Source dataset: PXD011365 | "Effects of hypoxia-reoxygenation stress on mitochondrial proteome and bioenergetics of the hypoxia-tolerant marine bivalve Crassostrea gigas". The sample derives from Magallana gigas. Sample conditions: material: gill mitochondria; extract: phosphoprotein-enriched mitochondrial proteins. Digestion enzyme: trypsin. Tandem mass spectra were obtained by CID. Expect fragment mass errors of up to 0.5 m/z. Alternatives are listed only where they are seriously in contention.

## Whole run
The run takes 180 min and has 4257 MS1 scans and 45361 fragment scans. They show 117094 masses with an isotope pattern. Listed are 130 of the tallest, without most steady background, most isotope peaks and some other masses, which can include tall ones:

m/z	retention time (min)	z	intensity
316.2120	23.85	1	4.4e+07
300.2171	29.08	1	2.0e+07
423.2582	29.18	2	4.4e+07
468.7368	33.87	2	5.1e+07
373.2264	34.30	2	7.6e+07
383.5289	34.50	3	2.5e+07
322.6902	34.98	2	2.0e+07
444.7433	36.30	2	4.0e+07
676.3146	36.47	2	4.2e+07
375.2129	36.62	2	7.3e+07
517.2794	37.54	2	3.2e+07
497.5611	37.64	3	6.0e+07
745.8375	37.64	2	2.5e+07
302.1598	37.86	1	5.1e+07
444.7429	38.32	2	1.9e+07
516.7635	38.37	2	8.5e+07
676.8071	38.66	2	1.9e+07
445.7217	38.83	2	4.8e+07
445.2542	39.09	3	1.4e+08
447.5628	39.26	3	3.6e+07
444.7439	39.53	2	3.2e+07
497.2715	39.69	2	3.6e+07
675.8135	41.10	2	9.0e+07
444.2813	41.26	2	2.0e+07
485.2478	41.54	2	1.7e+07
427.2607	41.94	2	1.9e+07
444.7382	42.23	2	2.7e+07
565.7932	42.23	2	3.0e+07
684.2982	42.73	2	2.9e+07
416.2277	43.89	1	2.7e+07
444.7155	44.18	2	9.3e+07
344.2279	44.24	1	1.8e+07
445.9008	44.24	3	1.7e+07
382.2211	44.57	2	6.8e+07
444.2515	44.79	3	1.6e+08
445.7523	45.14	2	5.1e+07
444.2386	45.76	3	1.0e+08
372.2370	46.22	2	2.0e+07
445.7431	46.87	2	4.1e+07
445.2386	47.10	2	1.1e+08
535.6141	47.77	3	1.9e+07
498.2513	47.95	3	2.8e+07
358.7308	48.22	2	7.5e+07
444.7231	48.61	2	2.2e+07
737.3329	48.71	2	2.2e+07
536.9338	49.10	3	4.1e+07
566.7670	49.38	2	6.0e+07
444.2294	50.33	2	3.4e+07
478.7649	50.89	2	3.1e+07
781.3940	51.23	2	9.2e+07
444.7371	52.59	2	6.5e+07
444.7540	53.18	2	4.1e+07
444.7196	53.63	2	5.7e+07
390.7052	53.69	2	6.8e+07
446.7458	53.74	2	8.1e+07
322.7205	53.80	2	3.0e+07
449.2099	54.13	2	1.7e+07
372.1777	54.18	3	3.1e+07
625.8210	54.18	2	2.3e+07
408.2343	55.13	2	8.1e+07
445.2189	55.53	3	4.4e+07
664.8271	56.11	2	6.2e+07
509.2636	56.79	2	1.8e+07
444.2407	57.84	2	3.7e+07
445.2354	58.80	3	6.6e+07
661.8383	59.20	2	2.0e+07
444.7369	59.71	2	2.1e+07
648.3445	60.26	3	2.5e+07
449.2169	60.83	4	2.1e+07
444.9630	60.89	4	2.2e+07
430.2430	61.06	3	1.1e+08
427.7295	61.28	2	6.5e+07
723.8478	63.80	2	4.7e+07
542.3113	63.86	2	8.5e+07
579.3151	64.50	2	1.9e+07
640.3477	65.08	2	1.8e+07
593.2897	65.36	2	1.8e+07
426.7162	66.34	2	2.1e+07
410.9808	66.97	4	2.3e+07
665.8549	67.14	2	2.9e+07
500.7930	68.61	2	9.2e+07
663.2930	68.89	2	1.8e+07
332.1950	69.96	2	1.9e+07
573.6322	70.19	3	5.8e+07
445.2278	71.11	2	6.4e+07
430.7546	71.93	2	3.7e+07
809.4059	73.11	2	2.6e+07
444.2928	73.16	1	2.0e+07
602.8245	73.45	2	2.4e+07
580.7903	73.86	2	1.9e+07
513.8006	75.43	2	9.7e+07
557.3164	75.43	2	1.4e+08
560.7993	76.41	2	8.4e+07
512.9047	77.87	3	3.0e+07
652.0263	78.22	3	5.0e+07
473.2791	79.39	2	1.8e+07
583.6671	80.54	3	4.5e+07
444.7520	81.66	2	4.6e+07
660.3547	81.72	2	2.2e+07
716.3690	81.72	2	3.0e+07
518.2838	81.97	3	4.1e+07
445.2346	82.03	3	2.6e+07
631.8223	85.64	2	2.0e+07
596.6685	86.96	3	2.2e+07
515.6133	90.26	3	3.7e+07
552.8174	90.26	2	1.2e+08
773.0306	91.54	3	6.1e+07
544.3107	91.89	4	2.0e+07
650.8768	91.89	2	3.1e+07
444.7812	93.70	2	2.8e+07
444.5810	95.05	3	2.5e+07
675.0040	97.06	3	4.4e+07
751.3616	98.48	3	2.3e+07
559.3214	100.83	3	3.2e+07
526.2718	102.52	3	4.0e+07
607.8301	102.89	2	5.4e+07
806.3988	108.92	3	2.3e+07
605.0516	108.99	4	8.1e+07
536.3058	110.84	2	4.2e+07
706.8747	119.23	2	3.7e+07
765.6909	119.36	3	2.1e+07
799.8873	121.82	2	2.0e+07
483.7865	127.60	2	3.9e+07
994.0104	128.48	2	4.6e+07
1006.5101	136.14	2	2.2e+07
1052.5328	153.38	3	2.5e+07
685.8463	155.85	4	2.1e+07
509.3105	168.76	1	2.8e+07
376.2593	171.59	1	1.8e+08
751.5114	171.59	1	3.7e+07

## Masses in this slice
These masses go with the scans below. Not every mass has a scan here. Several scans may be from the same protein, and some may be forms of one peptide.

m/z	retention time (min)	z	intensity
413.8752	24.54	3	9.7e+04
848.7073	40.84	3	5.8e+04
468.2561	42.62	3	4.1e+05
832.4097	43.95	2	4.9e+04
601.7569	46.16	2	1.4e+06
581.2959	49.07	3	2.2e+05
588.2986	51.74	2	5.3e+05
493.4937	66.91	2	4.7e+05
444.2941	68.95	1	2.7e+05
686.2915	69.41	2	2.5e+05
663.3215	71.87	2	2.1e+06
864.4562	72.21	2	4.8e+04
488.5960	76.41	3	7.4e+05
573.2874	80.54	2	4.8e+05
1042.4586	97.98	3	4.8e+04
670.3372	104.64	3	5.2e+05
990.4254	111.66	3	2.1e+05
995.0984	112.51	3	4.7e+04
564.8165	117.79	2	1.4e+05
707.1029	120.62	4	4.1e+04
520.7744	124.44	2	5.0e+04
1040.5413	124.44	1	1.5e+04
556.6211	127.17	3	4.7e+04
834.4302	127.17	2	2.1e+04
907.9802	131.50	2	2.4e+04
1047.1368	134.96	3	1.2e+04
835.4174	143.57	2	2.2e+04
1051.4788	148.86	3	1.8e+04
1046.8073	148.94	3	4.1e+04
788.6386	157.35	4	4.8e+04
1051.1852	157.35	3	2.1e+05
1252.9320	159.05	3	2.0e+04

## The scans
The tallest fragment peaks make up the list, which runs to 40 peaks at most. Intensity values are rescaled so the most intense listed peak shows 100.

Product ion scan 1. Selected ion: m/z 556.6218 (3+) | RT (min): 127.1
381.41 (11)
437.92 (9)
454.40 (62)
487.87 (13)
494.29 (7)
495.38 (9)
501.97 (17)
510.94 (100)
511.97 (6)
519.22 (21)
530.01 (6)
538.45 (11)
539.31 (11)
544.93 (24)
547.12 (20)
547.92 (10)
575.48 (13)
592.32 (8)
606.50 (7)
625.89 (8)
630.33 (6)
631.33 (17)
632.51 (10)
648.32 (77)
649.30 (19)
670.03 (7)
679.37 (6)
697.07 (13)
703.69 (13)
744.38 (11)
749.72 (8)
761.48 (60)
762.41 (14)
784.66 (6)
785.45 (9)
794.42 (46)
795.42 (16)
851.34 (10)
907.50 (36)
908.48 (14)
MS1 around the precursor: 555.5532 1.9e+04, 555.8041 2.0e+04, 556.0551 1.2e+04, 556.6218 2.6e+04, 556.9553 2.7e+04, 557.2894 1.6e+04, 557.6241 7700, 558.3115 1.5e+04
Assignments: 519.22: y4+ | 648.32: y5+ | 381.41: y6++ | 437.92: y7++ | 495.38: y8++ | 592.32: b5+ | 679.37: b6+ | 794.42: b7+ | 907.50: b8+ | 454.40: b8++ | 510.94: b9++ | 575.48: b10++ | 697.07: b12++ | 630.33: y5-H2O+ | 744.38: y6-NH3+ | 501.97: b9-H2O++ | 761.48: y6+ or b13++ | 649.30: y5+ 13C | 795.42: b7+ 13C | 908.48: b8+ 13C
Shortlist:
- HIIDLSDLLENEEK	0.99
Protein: Serine/threonine-protein kinase STK11 (CGI_10026814, K1QTW2, Magallana gigas)

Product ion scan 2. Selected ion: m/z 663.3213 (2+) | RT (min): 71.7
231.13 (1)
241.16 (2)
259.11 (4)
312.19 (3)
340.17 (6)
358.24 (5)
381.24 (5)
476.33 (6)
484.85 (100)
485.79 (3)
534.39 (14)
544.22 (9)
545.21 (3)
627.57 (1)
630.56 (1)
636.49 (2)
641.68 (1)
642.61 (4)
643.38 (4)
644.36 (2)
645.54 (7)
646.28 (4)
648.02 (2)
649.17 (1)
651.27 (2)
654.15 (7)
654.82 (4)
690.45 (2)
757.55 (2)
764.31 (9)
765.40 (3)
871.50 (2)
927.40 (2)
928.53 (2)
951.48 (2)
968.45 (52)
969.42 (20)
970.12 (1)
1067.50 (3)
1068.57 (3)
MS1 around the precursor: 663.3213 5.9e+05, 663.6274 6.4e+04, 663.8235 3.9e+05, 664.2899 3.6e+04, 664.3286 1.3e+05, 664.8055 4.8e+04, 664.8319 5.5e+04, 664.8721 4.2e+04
Assignments: 381.24: y3+ | 544.22: y4+ | 643.38: y5+ | 968.45: y8+ | 484.85: y8++ | 1067.50: y9+ | 534.39: y9++ | 259.11: b2+ | 358.24: b3+ | 951.48: y8-NH3+ | 241.16: b2-H2O+ | 340.17: b3-H2O+ | 764.31: b7-H2O+ | 927.40: b8-H2O+ | 231.13: a2+ | 545.21: y4+ 13C | 644.36: y5+ 13C | 969.42: y8+ 13C | 1068.57: y9+ 13C
Shortlist:
- EEVPNNVYSFK	0.99
Protein: Uncharacterized protein (A0A8W8M1D6, Magallana gigas)

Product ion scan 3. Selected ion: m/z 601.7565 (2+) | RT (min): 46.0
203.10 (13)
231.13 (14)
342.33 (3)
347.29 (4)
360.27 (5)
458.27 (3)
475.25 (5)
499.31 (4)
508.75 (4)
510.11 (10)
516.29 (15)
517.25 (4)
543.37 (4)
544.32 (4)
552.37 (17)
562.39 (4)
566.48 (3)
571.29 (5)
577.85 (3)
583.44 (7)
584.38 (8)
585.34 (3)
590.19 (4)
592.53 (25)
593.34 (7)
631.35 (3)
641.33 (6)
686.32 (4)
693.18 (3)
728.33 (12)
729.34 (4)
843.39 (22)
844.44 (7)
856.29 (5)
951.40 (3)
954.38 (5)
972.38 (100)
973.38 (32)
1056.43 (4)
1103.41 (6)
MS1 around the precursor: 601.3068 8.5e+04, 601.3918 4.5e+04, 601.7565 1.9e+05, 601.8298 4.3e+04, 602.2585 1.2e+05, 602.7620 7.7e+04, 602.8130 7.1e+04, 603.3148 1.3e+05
Assignments: 347.29: y3+ | 510.11: y4+ | 641.33: y5+ | 728.33: y6+ | 843.39: y7+ | 972.38: y8+ | 1103.41: y9+ | 552.37: y9++ | 231.13: b2+ | 360.27: b3+ | 475.25: b4+ | 693.18: b6+ | 856.29: b7+ | 1056.43: b9+ | 954.38: y8-H2O+ | 203.10: a2+ | 592.53: p-H2O++ | 729.34: y6+ 13C | 844.44: y7+ 13C | 973.38: y8+ 13C
Shortlist:
- VMEDSMYAEK	0.99
Protein: Uncharacterized protein (A0A8W8M1D6, Magallana gigas)

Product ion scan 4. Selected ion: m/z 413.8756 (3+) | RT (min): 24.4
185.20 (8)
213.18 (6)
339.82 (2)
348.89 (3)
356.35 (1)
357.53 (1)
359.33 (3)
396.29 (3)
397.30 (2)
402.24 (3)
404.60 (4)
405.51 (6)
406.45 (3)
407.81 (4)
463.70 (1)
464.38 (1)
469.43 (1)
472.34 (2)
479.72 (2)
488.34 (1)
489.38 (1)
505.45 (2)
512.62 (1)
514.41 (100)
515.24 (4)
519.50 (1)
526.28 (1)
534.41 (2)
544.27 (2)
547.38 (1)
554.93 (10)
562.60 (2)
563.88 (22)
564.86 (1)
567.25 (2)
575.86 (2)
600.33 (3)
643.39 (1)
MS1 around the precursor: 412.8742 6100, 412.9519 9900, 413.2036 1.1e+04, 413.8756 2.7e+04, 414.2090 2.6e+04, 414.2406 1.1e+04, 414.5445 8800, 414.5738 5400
Assignments: 348.89: y5++ | 514.41: y8++ | 563.88: y9++ | 213.18: b2+ | 554.93: y9-H2O++ | 185.20: a2+
Shortlist:
- IVTDDEEYKK	0.99
Protein: acetyl-CoA C-acetyltransferase (A0A8W8J328, Magallana gigas)

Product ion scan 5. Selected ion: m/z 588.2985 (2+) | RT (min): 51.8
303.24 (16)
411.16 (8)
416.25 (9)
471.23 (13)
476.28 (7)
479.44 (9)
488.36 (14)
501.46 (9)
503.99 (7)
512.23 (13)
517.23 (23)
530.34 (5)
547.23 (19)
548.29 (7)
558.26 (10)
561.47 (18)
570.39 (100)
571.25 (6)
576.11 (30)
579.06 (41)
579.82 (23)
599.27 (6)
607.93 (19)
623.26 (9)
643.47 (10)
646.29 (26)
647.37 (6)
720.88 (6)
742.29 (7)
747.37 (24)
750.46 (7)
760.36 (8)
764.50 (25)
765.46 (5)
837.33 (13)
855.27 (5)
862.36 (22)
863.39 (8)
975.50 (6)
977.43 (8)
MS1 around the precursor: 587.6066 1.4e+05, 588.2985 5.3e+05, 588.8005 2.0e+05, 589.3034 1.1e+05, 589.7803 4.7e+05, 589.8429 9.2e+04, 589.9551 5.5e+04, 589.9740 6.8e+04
Assignments: 303.24: y2+ | 416.25: y3+ | 517.23: y4+ | 646.29: y5+ | 747.37: y6+ | 862.36: y7+ | 975.50: y8+ | 488.36: y8++ | 530.34: b5+ | 760.36: b7+ | 479.44: y8-H2O++ | 411.16: b4-H2O+ | 512.23: b5-H2O+ | 742.29: b7-H2O+ | 855.27: b8-H2O+ | 579.06: p-H2O++ | 647.37: y5+ 13C | 863.39: y7+ 13C
Shortlist:
- EALDTETLQR	0.99
Protein: Serine/threonine-protein kinase STK11 (CGI_10026814, K1QTW2, Magallana gigas)

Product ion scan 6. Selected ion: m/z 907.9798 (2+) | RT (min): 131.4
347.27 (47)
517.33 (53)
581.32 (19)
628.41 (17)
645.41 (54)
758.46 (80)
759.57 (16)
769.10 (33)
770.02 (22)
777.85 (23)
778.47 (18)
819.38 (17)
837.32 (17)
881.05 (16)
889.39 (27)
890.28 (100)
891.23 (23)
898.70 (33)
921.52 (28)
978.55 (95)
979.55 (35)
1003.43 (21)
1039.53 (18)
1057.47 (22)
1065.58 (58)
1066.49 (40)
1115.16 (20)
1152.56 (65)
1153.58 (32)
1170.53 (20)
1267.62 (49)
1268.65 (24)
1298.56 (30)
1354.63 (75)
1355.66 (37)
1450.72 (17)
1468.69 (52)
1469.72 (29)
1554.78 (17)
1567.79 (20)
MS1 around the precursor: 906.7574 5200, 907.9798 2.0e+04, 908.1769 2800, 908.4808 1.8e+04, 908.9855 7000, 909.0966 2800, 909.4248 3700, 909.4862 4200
Assignments: 347.27: y3+ | 517.33: y5+ | 645.41: y6+ | 1170.53: b10+ | 1298.56: b11+ | 1468.69: b13+ | 628.41: y6-NH3+ | 1152.56: b10-H2O+ | 1450.72: b13-H2O+ | 898.70: p-H2O++ | 1153.58: b10-H2O+ 13C | 1469.72: b13+ 13C
Shortlist:
- AQEMNKARLQQGLEAK	0.55
- none of these	0.45
Protein: Uncharacterized protein (A0A8W8MZR4, Magallana gigas), if the peptide is right

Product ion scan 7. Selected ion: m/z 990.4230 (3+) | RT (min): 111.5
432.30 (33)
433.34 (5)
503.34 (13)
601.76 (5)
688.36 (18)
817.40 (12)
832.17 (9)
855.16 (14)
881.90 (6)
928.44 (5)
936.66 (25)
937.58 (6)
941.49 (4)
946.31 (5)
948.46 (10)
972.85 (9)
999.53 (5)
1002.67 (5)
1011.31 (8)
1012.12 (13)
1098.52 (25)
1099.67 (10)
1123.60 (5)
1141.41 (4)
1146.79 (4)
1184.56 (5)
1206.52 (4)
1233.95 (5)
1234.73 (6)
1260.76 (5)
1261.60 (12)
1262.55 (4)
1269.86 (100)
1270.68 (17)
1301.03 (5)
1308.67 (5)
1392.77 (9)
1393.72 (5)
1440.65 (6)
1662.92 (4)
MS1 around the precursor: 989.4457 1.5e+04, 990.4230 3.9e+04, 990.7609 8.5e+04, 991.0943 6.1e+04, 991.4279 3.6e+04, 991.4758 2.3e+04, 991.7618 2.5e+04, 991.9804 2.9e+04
Assignments: 432.30: y3+ | 503.34: y4+ | 688.36: y6+ | 817.40: y7+ | 948.46: y8+ | 855.16: y15++ | 936.66: y16++ | 1301.03: y23++ | 999.53: b10+ | 1098.52: b11+ | 1261.60: b12+ | 1392.77: b13+ | 1662.92: b16+ | 832.17: b16++ | 1141.41: b21++ | 1233.95: b23++ | 1269.86: b24++ | 1440.65: y26-H2O++ | 1002.67: b19-H2O++ | 1260.76: b24-H2O++ | 433.34: y3+ 13C | 1099.67: b11+ 13C | 1262.55: b12+ 13C | 1393.72: b13+ 13C
Shortlist:
- AGIQGDDVNEVYMGNVC(cam)QAMEGQAPC(cam)R	0.90
Protein: acetyl-CoA C-acetyltransferase (A0A8W8J328, Magallana gigas)

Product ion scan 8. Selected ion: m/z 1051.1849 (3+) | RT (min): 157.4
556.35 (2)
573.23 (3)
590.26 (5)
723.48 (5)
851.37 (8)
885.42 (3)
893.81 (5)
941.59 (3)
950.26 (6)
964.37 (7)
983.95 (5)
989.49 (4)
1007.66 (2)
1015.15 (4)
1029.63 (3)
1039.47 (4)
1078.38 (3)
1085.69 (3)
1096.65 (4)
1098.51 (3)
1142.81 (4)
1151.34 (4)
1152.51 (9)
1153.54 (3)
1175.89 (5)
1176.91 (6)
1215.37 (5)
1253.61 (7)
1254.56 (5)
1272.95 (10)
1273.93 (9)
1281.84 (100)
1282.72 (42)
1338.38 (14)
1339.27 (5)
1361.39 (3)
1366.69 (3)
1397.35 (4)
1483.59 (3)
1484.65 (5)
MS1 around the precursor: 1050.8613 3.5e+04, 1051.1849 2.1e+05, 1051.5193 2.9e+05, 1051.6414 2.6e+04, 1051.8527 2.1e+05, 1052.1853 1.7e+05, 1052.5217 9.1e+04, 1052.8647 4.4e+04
Assignments: 851.37: y7+ | 964.37: y8+ | 1152.51: y10+ | 1253.61: y11+ | 1366.69: y12+ | 1281.84: y23++ | 1338.38: y24++ | 590.26: b5+ | 573.23: b5-NH3+ | 1272.95: y23-H2O++ or y23-NH3++ | 1153.54: y10+ 13C | 1254.56: y11+ 13C
Shortlist:
- GQYQIPDGVEDNLKDLLTGMLQYEAANR	0.90
Protein: Serine/threonine-protein kinase STK11 (CGI_10026814, K1QTW2, Magallana gigas)

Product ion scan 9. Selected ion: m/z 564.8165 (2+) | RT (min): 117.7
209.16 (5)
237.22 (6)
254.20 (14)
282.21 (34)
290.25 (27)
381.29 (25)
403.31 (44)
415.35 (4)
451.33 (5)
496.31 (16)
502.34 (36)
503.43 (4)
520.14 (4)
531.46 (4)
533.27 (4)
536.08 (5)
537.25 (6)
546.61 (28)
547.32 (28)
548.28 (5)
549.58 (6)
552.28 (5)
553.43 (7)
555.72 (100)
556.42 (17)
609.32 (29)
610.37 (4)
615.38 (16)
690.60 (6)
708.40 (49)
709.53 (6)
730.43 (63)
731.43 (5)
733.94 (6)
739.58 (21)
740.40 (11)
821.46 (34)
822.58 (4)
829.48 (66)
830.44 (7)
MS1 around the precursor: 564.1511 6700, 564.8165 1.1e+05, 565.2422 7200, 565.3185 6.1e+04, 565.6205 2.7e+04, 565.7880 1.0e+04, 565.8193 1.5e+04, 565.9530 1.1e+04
Assignments: no ion series assigned
Shortlist: no peptide assigned

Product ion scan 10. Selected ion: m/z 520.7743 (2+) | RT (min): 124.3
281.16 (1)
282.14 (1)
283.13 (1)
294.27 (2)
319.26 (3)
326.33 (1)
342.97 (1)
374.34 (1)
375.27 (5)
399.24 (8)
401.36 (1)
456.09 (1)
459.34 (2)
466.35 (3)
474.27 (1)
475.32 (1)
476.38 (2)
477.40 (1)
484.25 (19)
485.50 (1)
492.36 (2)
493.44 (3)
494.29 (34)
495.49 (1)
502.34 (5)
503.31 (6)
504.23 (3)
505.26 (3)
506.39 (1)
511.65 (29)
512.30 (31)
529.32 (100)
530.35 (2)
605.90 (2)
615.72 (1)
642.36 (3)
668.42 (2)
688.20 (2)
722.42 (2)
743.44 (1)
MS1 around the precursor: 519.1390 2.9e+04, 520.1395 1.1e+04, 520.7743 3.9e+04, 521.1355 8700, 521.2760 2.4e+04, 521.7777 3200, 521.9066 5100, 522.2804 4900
Assignments: 319.26: y3+ | 529.32: y5+ | 642.36: y6+ | 399.24: b3+ | 722.42: b6+ | 494.29: b4-H2O+ | 484.25: a4+ | 511.65: p-H2O++ | 530.35: y5+ 13C
Shortlist:
- (pyro)-QWTLPIDGK	0.99
Protein: Uncharacterized protein (A0A8W8M1D6, Magallana gigas)

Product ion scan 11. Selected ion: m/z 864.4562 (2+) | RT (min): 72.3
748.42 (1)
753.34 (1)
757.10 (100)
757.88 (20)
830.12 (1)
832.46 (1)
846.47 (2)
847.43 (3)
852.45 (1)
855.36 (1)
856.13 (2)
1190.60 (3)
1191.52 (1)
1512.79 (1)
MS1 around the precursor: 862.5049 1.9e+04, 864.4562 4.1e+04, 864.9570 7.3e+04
Assignments: 753.34: y6+ | 1190.60: y10+ | 757.10: y13++ | 748.42: b7+ | 1191.52: y10+ 13C
Shortlist:
- SQPPQPLQVTQSVYR	0.90
Protein: Uncharacterized protein (CGI_10009847, K1QCE7, Magallana gigas)

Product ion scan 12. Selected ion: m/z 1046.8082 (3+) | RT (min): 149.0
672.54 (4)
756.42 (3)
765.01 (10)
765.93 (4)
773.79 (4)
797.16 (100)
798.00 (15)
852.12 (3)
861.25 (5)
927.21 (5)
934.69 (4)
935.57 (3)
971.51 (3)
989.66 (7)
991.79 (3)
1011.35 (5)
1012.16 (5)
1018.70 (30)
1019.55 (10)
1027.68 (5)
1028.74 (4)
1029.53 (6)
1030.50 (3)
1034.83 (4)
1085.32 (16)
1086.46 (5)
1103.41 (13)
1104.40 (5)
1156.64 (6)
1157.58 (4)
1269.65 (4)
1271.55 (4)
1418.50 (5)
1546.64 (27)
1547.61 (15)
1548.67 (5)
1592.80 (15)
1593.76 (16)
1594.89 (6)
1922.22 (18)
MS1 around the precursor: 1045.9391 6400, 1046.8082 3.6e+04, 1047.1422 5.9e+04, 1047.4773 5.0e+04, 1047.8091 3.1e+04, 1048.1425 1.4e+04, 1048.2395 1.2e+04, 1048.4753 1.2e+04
Assignments: 971.51: y9+ | 1156.64: y11+ | 1269.65: y12+ | 1592.80: y15+ | 797.16: y15++ | 934.69: y17++ | 1018.70: y19++ | 1103.41: b10+ | 1271.55: b12+ | 1418.50: b13+ | 1546.64: b14+ | 773.79: b14++ | 991.79: b18++ | 1027.68: b19++ | 852.12: y16-H2O++ | 1085.32: b10-H2O+ | 765.01: b14-H2O++ | 1104.40: b10+ 13C | 1157.58: y11+ 13C | 1547.61: b14+ 13C | 1593.76: y15+ 13C
Shortlist:
- DDTC(cam)HTSQGTPAFQPPEIANGLESFSGFK	0.90
Protein: Serine/threonine-protein kinase STK11 (CGI_10026814, K1QTW2, Magallana gigas)

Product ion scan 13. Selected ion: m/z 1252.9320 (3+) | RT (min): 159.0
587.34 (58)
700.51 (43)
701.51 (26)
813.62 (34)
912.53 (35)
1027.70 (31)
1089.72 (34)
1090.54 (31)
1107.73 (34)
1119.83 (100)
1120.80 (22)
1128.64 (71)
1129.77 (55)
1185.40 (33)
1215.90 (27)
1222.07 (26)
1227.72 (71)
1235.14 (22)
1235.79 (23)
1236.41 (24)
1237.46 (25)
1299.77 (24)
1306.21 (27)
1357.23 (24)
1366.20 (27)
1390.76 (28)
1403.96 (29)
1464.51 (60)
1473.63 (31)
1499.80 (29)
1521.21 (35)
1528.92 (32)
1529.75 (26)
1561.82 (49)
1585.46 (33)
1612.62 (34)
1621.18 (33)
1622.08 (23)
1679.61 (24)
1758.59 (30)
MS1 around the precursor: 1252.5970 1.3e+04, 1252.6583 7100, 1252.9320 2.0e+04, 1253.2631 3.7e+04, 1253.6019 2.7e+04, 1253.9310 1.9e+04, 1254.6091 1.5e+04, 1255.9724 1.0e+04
Assignments: 587.34: y5+ | 700.51: y6+ | 813.62: y7+ | 912.53: y8+ | 1027.70: y9+ | 1128.64: y10+ | 1227.72: y11+ | 1528.92: b26++ | 1585.46: b27++ | 1621.18: b28++ | 1403.96: y25-H2O++ | 1089.72: b18-H2O++ | 1129.77: y10+ 13C
Shortlist:
- EIYC(cam)HQTC(cam)ATDTNNIQFVFDAVTDVIIANNLR via the M+1 peak	0.65
- none of these	0.35
Protein: Guanine nucleotide-binding protein G(O) subunit alpha (CGI_10014759, K1R2S6, Magallana gigas), if the peptide is right

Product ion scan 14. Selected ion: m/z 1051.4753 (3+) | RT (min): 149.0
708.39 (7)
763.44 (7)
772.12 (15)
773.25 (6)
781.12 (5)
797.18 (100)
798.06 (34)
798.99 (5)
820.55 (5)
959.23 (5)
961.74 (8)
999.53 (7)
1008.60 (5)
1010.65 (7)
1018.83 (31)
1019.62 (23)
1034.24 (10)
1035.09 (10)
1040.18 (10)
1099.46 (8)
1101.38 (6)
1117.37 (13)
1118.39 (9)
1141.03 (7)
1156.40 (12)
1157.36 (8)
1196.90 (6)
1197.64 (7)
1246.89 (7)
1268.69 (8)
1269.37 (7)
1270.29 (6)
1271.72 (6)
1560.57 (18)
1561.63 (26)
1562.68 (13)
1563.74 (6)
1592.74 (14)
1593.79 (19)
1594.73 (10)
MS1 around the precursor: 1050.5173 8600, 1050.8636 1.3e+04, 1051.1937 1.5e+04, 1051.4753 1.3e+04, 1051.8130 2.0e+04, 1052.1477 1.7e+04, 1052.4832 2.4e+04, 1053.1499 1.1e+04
Assignments: no ion series assigned
Shortlist: no peptide assigned

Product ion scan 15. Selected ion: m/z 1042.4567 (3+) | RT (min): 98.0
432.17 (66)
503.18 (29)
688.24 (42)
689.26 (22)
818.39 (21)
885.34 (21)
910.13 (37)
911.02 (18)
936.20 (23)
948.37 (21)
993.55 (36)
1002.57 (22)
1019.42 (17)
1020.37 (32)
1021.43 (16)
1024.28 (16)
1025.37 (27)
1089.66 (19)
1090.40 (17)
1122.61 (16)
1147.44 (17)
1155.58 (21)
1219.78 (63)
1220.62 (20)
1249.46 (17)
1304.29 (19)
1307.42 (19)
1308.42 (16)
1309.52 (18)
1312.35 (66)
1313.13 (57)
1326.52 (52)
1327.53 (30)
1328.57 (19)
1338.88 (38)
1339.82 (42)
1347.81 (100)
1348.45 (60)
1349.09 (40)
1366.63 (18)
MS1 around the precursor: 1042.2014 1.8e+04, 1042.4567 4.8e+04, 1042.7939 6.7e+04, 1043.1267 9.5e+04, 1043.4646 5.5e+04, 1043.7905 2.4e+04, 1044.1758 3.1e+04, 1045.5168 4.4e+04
Relative to scan 7, this peptide measures about 156.10 Da heavier. Recurring here: scan 7's y3+, y4+, y6+, y8+ and y16++. Moved by the same mass, divided by the ion's charge: scan 7's b10+ to 1155.58 (b11+ here), b16++ to 910.13 (b17++ here), b21++ to 1219.78 (b22++ here), b23++ to 1312.35 (b24++ here), b24++ to 1347.81 (b25++ here).
Assignments: 432.17: y3+ | 503.18: y4+ | 688.24: y6+ | 948.37: y8+ | 1019.42: y9+ | 1147.44: y10+ | 1307.42: y11+ | 936.20: y16++ | 1155.58: b11+ | 910.13: b17++ | 1089.66: b20++ | 1219.78: b22++ | 1312.35: b24++ | 1347.81: b25++ | 689.26: y6+ 13C | 1308.42: y11+ 13C
Shortlist:
- RAGIQGDDVNEVYMGNVC(cam)QAMEGQAPC(cam)R	0.90
Protein: acetyl-CoA C-acetyltransferase (A0A8W8J328, Magallana gigas)

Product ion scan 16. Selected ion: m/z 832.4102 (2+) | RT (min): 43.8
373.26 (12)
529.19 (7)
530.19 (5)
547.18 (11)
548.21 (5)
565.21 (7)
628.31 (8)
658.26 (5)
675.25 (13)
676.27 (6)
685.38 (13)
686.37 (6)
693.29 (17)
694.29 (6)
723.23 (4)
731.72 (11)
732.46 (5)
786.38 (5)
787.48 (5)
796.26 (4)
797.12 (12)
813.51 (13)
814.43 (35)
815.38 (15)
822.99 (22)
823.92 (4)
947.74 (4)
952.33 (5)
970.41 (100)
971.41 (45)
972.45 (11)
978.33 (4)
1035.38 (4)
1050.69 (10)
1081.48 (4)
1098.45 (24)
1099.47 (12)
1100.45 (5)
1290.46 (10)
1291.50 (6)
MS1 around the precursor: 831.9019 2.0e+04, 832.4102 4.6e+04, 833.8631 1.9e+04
Assignments: 373.26: y3+ | 628.31: y6+ | 685.38: y7+ | 786.38: y8+ | 970.41: y10+ | 1098.45: y11+ | 731.72: y14++ | 565.21: b5+ | 693.29: b6+ | 978.33: b9+ | 1035.38: b10+ | 1290.46: b13+ | 952.33: y10-H2O+ | 1081.48: y11-NH3+ | 547.18: b5-H2O+ | 675.25: b6-H2O+ | 822.99: p-H2O++ | 686.37: y7+ 13C | 694.29: b6+ 13C | 971.41: y10+ 13C | 1099.47: y11+ 13C | 1291.50: b13+ 13C
Shortlist:
- SINSYQPSTGPGTPTR via the M+1 peak	0.99
Protein: Integral membrane protein GPR137B (A0A8W8I029, Magallana gigas)

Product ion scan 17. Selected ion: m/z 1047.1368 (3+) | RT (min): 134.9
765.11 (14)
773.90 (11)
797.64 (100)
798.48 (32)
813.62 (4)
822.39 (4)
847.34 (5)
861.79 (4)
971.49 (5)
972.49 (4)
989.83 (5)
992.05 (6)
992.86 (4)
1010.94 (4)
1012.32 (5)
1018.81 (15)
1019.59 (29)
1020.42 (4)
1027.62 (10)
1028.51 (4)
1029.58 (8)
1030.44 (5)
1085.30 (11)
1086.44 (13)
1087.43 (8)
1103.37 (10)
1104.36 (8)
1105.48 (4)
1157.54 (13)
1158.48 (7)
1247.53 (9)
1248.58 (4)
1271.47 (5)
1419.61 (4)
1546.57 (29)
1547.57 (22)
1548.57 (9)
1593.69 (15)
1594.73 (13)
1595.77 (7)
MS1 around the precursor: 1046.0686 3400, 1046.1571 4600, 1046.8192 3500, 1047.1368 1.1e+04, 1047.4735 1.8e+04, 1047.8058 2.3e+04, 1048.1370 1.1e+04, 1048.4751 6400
Compared with scan 12, this peptide measures about 0.99 Da heavier. Recurring here: scan 12's b10+, b12+, b14+, b14++, b18++, b19++, y9+ and y15++.
Assignments: 971.49: y9+ | 1086.44: y10+ | 1157.54: y11+ | 1593.69: y15+ | 797.64: y15++ | 1103.37: b10+ | 1271.47: b12+ | 1546.57: b14+ | 773.90: b14++ | 822.39: b15++ | 992.05: b18++ | 1027.62: b19++ | 765.11: b14-H2O++ or b14-NH3++ | 1085.30: b10-H2O+ or b20++ | 1247.53: y24-NH3++ or y24-H2O++ | 1087.43: y10+ 13C | 1104.36: b10+ 13C | 1158.48: y11+ 13C | 1547.57: b14+ 13C | 1594.73: y15+ 13C
Shortlist:
- DDTC(cam)HTSQGTPAFQPPEIAN(deam)GLESFSGFK	0.70
- none of these	0.30
Protein: Serine/threonine-protein kinase STK11 (CGI_10026814, K1QTW2, Magallana gigas), if the peptide is right

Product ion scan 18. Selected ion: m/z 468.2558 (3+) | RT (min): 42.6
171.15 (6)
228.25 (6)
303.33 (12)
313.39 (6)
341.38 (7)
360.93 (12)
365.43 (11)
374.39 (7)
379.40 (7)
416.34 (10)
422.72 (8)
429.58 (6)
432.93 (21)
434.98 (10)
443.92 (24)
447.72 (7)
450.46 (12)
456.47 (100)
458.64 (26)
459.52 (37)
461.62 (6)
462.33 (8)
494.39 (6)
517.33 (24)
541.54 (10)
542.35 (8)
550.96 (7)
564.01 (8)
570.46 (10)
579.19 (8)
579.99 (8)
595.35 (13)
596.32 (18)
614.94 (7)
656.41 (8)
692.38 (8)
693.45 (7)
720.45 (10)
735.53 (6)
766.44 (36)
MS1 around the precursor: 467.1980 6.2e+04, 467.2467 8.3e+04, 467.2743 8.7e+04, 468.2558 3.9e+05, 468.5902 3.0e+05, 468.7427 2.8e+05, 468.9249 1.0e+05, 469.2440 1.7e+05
Against scan 5, this peptide measures about 227.16 Da heavier. The peaks in common include scan 5's y2+, y3+ and y4+.
Assignments: 303.33: y2+ | 416.34: y3+ | 517.33: y4+ | 374.39: y6++ | 228.25: b2+ | 541.54: b5+ | 656.41: b6+ | 379.40: b7++ | 443.92: b8++ | 494.39: b9++ | 550.96: b10++ | 614.94: b11++ | 365.43: y6-H2O++ | 434.98: b8-H2O++ | 462.33: p-H2O+++
Shortlist:
- VKEALDTETLQR	0.99
Protein: Serine/threonine-protein kinase STK11 (CGI_10026814, K1QTW2, Magallana gigas)

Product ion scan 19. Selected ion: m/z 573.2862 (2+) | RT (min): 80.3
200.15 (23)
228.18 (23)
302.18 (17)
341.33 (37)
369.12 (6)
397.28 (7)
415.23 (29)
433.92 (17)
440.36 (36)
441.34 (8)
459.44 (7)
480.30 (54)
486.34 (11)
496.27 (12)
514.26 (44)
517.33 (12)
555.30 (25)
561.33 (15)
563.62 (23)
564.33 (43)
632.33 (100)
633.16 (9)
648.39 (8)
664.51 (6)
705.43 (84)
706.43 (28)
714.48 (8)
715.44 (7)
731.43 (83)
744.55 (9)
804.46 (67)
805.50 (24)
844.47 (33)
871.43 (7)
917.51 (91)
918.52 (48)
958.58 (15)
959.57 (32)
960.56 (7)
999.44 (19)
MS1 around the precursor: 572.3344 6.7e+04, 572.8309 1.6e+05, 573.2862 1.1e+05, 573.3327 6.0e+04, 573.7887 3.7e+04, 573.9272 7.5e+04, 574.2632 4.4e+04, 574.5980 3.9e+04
Assignments: 517.33: y4+ | 632.33: y5+ | 731.43: y6+ | 844.47: y7+ | 302.18: b3+ | 415.23: b4+ | 514.26: b5+ | 871.43: b8+ | 999.44: b9+ | 397.28: b4-H2O+ | 496.27: b5-H2O+ | 564.33: p-H2O++ | 633.16: y5+ 13C
Shortlist:
- N(deam)GELVDELQK	0.95
Protein: Glutaredoxin-related protein 5, mitochondrial (A0A8W8HXS3, Magallana gigas)

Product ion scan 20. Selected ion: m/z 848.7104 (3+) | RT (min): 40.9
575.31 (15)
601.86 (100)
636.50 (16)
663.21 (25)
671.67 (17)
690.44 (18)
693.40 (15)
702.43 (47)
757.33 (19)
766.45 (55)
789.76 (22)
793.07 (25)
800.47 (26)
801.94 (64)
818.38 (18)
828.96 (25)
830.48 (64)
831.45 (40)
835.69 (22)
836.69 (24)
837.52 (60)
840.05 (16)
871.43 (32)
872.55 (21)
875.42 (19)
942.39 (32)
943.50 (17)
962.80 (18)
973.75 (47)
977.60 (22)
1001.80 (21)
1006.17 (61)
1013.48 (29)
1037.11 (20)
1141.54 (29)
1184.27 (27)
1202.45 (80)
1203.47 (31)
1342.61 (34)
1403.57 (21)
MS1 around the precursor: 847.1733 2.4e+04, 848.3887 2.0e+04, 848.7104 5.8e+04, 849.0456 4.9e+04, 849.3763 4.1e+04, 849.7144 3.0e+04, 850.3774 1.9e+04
Assignments: 575.31: y5+ | 690.44: y6+ | 818.38: y7+ | 875.42: y8+ | 1202.45: y11+ | 601.86: y11++ | 1403.57: y14+ | 702.43: y14++ | 766.45: y15++ | 801.94: y16++ | 837.52: y17++ | 871.43: b8+ | 942.39: b9+ | 1013.48: b10+ | 1141.54: b11+ | 1342.61: b14+ | 671.67: b14++ | 835.69: b17++ | 636.50: y12-H2O++ | 693.40: y14-H2O++ | 757.33: y15-H2O++ | 793.07: y16-H2O++ | 977.60: y20-H2O++ | 872.55: b8+ 13C | 943.50: b9+ 13C | 1203.47: y11+ 13C
Shortlist:
- KEDAENLAAAQGGSPDDGQDGSQQR	0.90
Protein: Brefeldin A-inhibited guanine nucleotide-exchange protein 1 (CGI_10003058, K1PST9, Magallana gigas)

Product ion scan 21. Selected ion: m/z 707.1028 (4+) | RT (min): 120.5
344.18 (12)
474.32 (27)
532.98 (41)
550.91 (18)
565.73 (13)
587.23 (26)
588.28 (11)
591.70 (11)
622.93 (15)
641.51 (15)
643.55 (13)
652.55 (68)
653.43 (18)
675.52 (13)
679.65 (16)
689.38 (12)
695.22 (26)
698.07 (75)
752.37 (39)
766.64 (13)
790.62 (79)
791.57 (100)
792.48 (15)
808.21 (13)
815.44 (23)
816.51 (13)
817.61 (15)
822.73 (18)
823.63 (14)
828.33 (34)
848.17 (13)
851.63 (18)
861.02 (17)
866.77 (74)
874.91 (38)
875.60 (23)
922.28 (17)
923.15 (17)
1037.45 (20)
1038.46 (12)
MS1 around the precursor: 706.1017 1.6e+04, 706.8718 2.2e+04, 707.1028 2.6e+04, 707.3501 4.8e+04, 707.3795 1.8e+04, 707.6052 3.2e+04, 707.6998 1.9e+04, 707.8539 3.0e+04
Assignments: 641.51: y13++ | 791.57: y17++ | 848.17: y18++ | 679.65: y21+++ | 752.37: y23+++ | 828.33: y25+++ | 866.77: y26+++ | 344.18: b3+ | 622.93: b11++ | 822.73: b16++
Shortlist:
- DLDLDMSKVNIN(deam)GGAVSIGHPIGMSGAR	0.30
- none of these	0.70
Protein: acetyl-CoA C-acetyltransferase (A0A8W8J328, Magallana gigas), if the peptide is right

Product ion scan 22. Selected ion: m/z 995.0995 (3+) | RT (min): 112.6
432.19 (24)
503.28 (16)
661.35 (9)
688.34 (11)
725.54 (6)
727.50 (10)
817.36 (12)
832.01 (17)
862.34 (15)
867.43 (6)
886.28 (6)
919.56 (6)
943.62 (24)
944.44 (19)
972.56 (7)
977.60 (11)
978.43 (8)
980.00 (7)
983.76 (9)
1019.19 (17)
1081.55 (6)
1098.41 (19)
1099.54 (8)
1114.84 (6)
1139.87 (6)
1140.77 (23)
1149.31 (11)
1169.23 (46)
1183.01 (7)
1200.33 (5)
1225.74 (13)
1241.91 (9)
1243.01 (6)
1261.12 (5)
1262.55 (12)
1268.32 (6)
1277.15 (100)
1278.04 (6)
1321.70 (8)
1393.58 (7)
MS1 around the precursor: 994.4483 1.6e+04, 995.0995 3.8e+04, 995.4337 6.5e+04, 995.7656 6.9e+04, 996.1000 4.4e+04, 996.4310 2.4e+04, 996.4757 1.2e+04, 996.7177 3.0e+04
Assignments: 432.19: y3+ | 503.28: y4+ | 688.34: y6+ | 817.36: y7+ | 1321.70: y11+ | 661.35: y11++ | 862.34: y15++ | 943.62: y16++ | 1098.41: b11+ | 725.54: b14++ | 832.01: b16++ | 1081.55: b11-NH3+ | 1099.54: b11+ 13C
Shortlist:
- AGIQGDDVNEVYMGNVC(pam)QAMEGQAPC(cam)R	0.35
- none of these	0.65
Protein: acetyl-CoA C-acetyltransferase (A0A8W8J328, Magallana gigas), if the peptide is right

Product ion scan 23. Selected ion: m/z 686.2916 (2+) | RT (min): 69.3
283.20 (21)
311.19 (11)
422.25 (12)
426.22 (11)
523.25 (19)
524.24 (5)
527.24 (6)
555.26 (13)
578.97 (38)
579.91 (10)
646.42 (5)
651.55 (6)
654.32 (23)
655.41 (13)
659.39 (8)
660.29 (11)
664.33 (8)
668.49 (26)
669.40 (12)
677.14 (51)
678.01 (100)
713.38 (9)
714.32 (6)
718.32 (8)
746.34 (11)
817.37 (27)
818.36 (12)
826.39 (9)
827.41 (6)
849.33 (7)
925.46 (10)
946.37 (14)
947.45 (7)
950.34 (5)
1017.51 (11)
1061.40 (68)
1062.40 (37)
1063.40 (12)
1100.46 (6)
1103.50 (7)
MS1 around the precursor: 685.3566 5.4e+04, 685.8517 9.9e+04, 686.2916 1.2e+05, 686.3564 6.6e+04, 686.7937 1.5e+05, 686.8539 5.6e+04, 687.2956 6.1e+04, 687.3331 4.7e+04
Assignments: 422.25: y4+ | 523.25: y5+ | 654.32: y6+ | 817.37: y7+ | 946.37: y8+ | 1061.40: y9+ | 311.19: b2+ | 426.22: b3+ | 555.26: b4+ | 718.32: b5+ | 849.33: b6+ | 950.34: b7+ | 283.20: a2+ | 527.24: a4+ | 677.14: p-H2O++ | 524.24: y5+ 13C | 655.41: y6+ 13C | 818.36: y7+ 13C | 947.45: y8+ 13C | 1062.40: y9+ 13C
Shortlist:
- FYDEYMTSTSK	0.99
Protein: Dolichyl-diphosphooligosaccharide--protein glycosyltransferase subunit DAD1 (A0A8W8K2R5, Magallana gigas)

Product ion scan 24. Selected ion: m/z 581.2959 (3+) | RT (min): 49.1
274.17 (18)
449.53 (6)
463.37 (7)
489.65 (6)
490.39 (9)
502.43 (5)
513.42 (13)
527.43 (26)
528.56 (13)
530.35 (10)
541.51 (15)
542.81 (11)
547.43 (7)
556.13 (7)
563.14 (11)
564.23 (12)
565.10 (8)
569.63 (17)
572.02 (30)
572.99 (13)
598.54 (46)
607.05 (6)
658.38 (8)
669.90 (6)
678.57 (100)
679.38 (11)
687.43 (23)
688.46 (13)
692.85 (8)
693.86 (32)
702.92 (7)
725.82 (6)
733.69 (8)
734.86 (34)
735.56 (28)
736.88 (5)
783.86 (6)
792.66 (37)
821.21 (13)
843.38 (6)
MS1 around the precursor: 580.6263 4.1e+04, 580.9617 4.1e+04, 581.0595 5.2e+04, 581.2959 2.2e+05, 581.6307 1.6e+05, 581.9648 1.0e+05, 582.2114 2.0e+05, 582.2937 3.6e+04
Assignments: 530.35: y4+ | 658.38: y5+ | 463.37: y8++ | 541.51: y9++ | 598.54: y10++ | 678.57: y11++ | 734.86: y12++ | 490.39: y12+++ | 792.66: y13++ | 821.21: y14++ | 274.17: b3+ | 542.81: b10++ | 607.05: b11++
Shortlist:
- TGDLC(cam)NRPGIQLNQR	0.99
Protein: TNFR-Cys domain-containing protein (A0A8W8JW29, Magallana gigas)

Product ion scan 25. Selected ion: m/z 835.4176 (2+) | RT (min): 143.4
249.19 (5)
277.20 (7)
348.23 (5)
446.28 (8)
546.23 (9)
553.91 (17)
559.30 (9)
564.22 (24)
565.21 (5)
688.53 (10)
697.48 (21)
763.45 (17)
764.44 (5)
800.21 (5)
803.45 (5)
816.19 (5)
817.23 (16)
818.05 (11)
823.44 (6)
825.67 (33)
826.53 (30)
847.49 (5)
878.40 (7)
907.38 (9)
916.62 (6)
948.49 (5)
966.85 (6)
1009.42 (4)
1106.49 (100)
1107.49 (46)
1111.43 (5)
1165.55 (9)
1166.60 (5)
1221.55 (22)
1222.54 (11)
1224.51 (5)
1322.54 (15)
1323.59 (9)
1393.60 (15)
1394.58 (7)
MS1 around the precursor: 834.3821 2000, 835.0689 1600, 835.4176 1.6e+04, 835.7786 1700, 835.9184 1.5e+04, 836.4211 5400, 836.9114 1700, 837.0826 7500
Assignments: 446.28: y4+ | 559.30: y5+ | 763.45: y7+ | 878.40: y8+ | 1009.42: y9+ | 1106.49: y10+ | 553.91: y10++ | 1221.55: y11+ | 1322.54: y12+ | 1393.60: y13+ | 697.48: y13++ | 277.20: b2+ | 348.23: b3+ | 564.22: b5+ | 907.38: b8+ | 1111.43: b10+ | 1224.51: b11+ | 688.53: y13-H2O++ | 546.23: b5-H2O+ | 249.19: a2+ | 565.21: b5+ 13C | 764.44: y7+ 13C | 1107.49: y10+ 13C | 1222.54: y11+ 13C | 1323.59: y12+ 13C | 1394.58: y13+ 13C
Shortlist:
- YLATDPMDGFLGTLR	0.99
Protein: Methyltransferase type 11 domain-containing protein (A0A8W8J5X7, Magallana gigas)

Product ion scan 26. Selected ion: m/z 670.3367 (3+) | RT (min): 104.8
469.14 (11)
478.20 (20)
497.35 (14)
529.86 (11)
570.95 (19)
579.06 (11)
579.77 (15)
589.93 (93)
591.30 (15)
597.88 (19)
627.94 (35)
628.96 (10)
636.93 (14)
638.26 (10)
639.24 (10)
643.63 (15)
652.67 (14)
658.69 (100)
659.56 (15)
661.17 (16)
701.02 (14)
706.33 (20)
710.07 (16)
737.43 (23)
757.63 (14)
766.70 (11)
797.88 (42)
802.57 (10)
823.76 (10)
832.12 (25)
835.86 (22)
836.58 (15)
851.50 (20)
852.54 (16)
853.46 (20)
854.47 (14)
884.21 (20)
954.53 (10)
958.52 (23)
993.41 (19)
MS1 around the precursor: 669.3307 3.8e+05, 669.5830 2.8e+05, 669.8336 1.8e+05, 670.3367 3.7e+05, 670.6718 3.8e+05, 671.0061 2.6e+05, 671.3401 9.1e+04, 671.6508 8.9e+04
Assignments: 478.20: y4+ | 579.77: y10++ | 636.93: y11++ | 638.26: b6+ | 737.43: b7+ | 851.50: b8+ | 766.70: b14++ | 627.94: y11-H2O++
Shortlist:
- SIKPDPVNLGTFDFDTSR	0.90
Protein: Uncharacterized protein (CGI_10002292, K1Q0U3, Magallana gigas)

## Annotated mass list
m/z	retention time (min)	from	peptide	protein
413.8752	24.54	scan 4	IVTDDEEYKK	acetyl-CoA C-acetyltransferase (A0A8W8J328)
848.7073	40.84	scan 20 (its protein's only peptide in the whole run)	KEDAENLAAAQGGSPDDGQDGSQQR	Brefeldin A-inhibited guanine nucleotide-exchange protein 1 (K1PST9) (rests on one peptide)
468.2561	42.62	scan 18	VKEALDTETLQR	Serine/threonine-protein kinase STK11 (K1QTW2)
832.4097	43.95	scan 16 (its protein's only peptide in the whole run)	SINSYQPSTGPGTPTR via the M+1 peak	Integral membrane protein GPR137B (A0A8W8I029) (rests on one peptide)
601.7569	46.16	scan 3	VMEDSMYAEK	Uncharacterized protein (A0A8W8M1D6)
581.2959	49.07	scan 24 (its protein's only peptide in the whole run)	TGDLC(cam)NRPGIQLNQR	TNFR-Cys domain-containing protein (A0A8W8JW29) (rests on one peptide)
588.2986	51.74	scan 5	EALDTETLQR	Serine/threonine-protein kinase STK11 (K1QTW2)
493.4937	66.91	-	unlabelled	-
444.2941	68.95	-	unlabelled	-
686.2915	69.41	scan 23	FYDEYMTSTSK	Dolichyl-diphosphooligosaccharide--protein glycosyltransferase subunit DAD1 (A0A8W8K2R5)
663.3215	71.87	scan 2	EEVPNNVYSFK	Uncharacterized protein (A0A8W8M1D6)
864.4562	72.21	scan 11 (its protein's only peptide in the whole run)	SQPPQPLQVTQSVYR	Uncharacterized protein (K1QCE7) (rests on one peptide)
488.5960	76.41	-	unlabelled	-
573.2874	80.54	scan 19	N(deam)GELVDELQK	Glutaredoxin-related protein 5, mitochondrial (A0A8W8HXS3)
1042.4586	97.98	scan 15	RAGIQGDDVNEVYMGNVC(cam)QAMEGQAPC(cam)R	acetyl-CoA C-acetyltransferase (A0A8W8J328)
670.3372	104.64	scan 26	SIKPDPVNLGTFDFDTSR	Uncharacterized protein (K1Q0U3)
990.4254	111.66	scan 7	AGIQGDDVNEVYMGNVC(cam)QAMEGQAPC(cam)R	acetyl-CoA C-acetyltransferase (A0A8W8J328)
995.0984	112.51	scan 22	AGIQGDDVNEVYMGNVC(pam)QAMEGQAPC(cam)R (only a guess)	acetyl-CoA C-acetyltransferase (A0A8W8J328), if the peptide is right
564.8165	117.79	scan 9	unlabelled	-
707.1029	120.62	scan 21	DLDLDMSKVNIN(deam)GGAVSIGHPIGMSGAR (only a guess)	acetyl-CoA C-acetyltransferase (A0A8W8J328), if the peptide is right
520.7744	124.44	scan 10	(pyro)-QWTLPIDGK	Uncharacterized protein (A0A8W8M1D6)
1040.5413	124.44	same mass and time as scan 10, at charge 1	(pyro)-QWTLPIDGK	Uncharacterized protein (A0A8W8M1D6)
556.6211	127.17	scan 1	HIIDLSDLLENEEK	Serine/threonine-protein kinase STK11 (K1QTW2)
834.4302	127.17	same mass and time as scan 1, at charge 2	HIIDLSDLLENEEK	Serine/threonine-protein kinase STK11 (K1QTW2)
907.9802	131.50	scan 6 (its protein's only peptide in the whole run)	AQEMNKARLQQGLEAK (uncertain)	Uncharacterized protein (A0A8W8MZR4), if the peptide is right (rests on one peptide)
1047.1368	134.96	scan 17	DDTC(cam)HTSQGTPAFQPPEIAN(deam)GLESFSGFK (uncertain)	Serine/threonine-protein kinase STK11 (K1QTW2), if the peptide is right
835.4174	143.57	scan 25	YLATDPMDGFLGTLR	Methyltransferase type 11 domain-containing protein (A0A8W8J5X7)
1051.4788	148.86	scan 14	unlabelled	-
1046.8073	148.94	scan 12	DDTC(cam)HTSQGTPAFQPPEIANGLESFSGFK	Serine/threonine-protein kinase STK11 (K1QTW2)
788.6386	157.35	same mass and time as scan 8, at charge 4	GQYQIPDGVEDNLKDLLTGMLQYEAANR	Serine/threonine-protein kinase STK11 (K1QTW2)
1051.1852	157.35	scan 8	GQYQIPDGVEDNLKDLLTGMLQYEAANR	Serine/threonine-protein kinase STK11 (K1QTW2)
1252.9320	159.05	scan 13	EIYC(cam)HQTC(cam)ATDTNNIQFVFDAVTDVIIANNLR via the M+1 peak (uncertain)	Guanine nucleotide-binding protein G(O) subunit alpha (K1R2S6), if the peptide is right

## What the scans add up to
- Scans 1, 5, 8, 12 and 18: 5 peptides of Serine/threonine-protein kinase STK11 (CGI_10026814, K1QTW2, Magallana gigas). These scans cover residues 75-86, 121-134, 219-247 and 282-309 of its 421 residues. Scan 17 may belong here too.
- Scans 2, 3 and 10: 3 peptides of Uncharacterized protein (A0A8W8M1D6, Magallana gigas). These scans cover residues 338-346, 426-435 and 439-449 of its 603 residues.
- Scans 4, 7 and 15: 3 peptides of acetyl-CoA C-acetyltransferase (A0A8W8J328, Magallana gigas). These scans cover residues 67-94 and 238-247 of its 415 residues. Scans 21 and 22 may belong here too.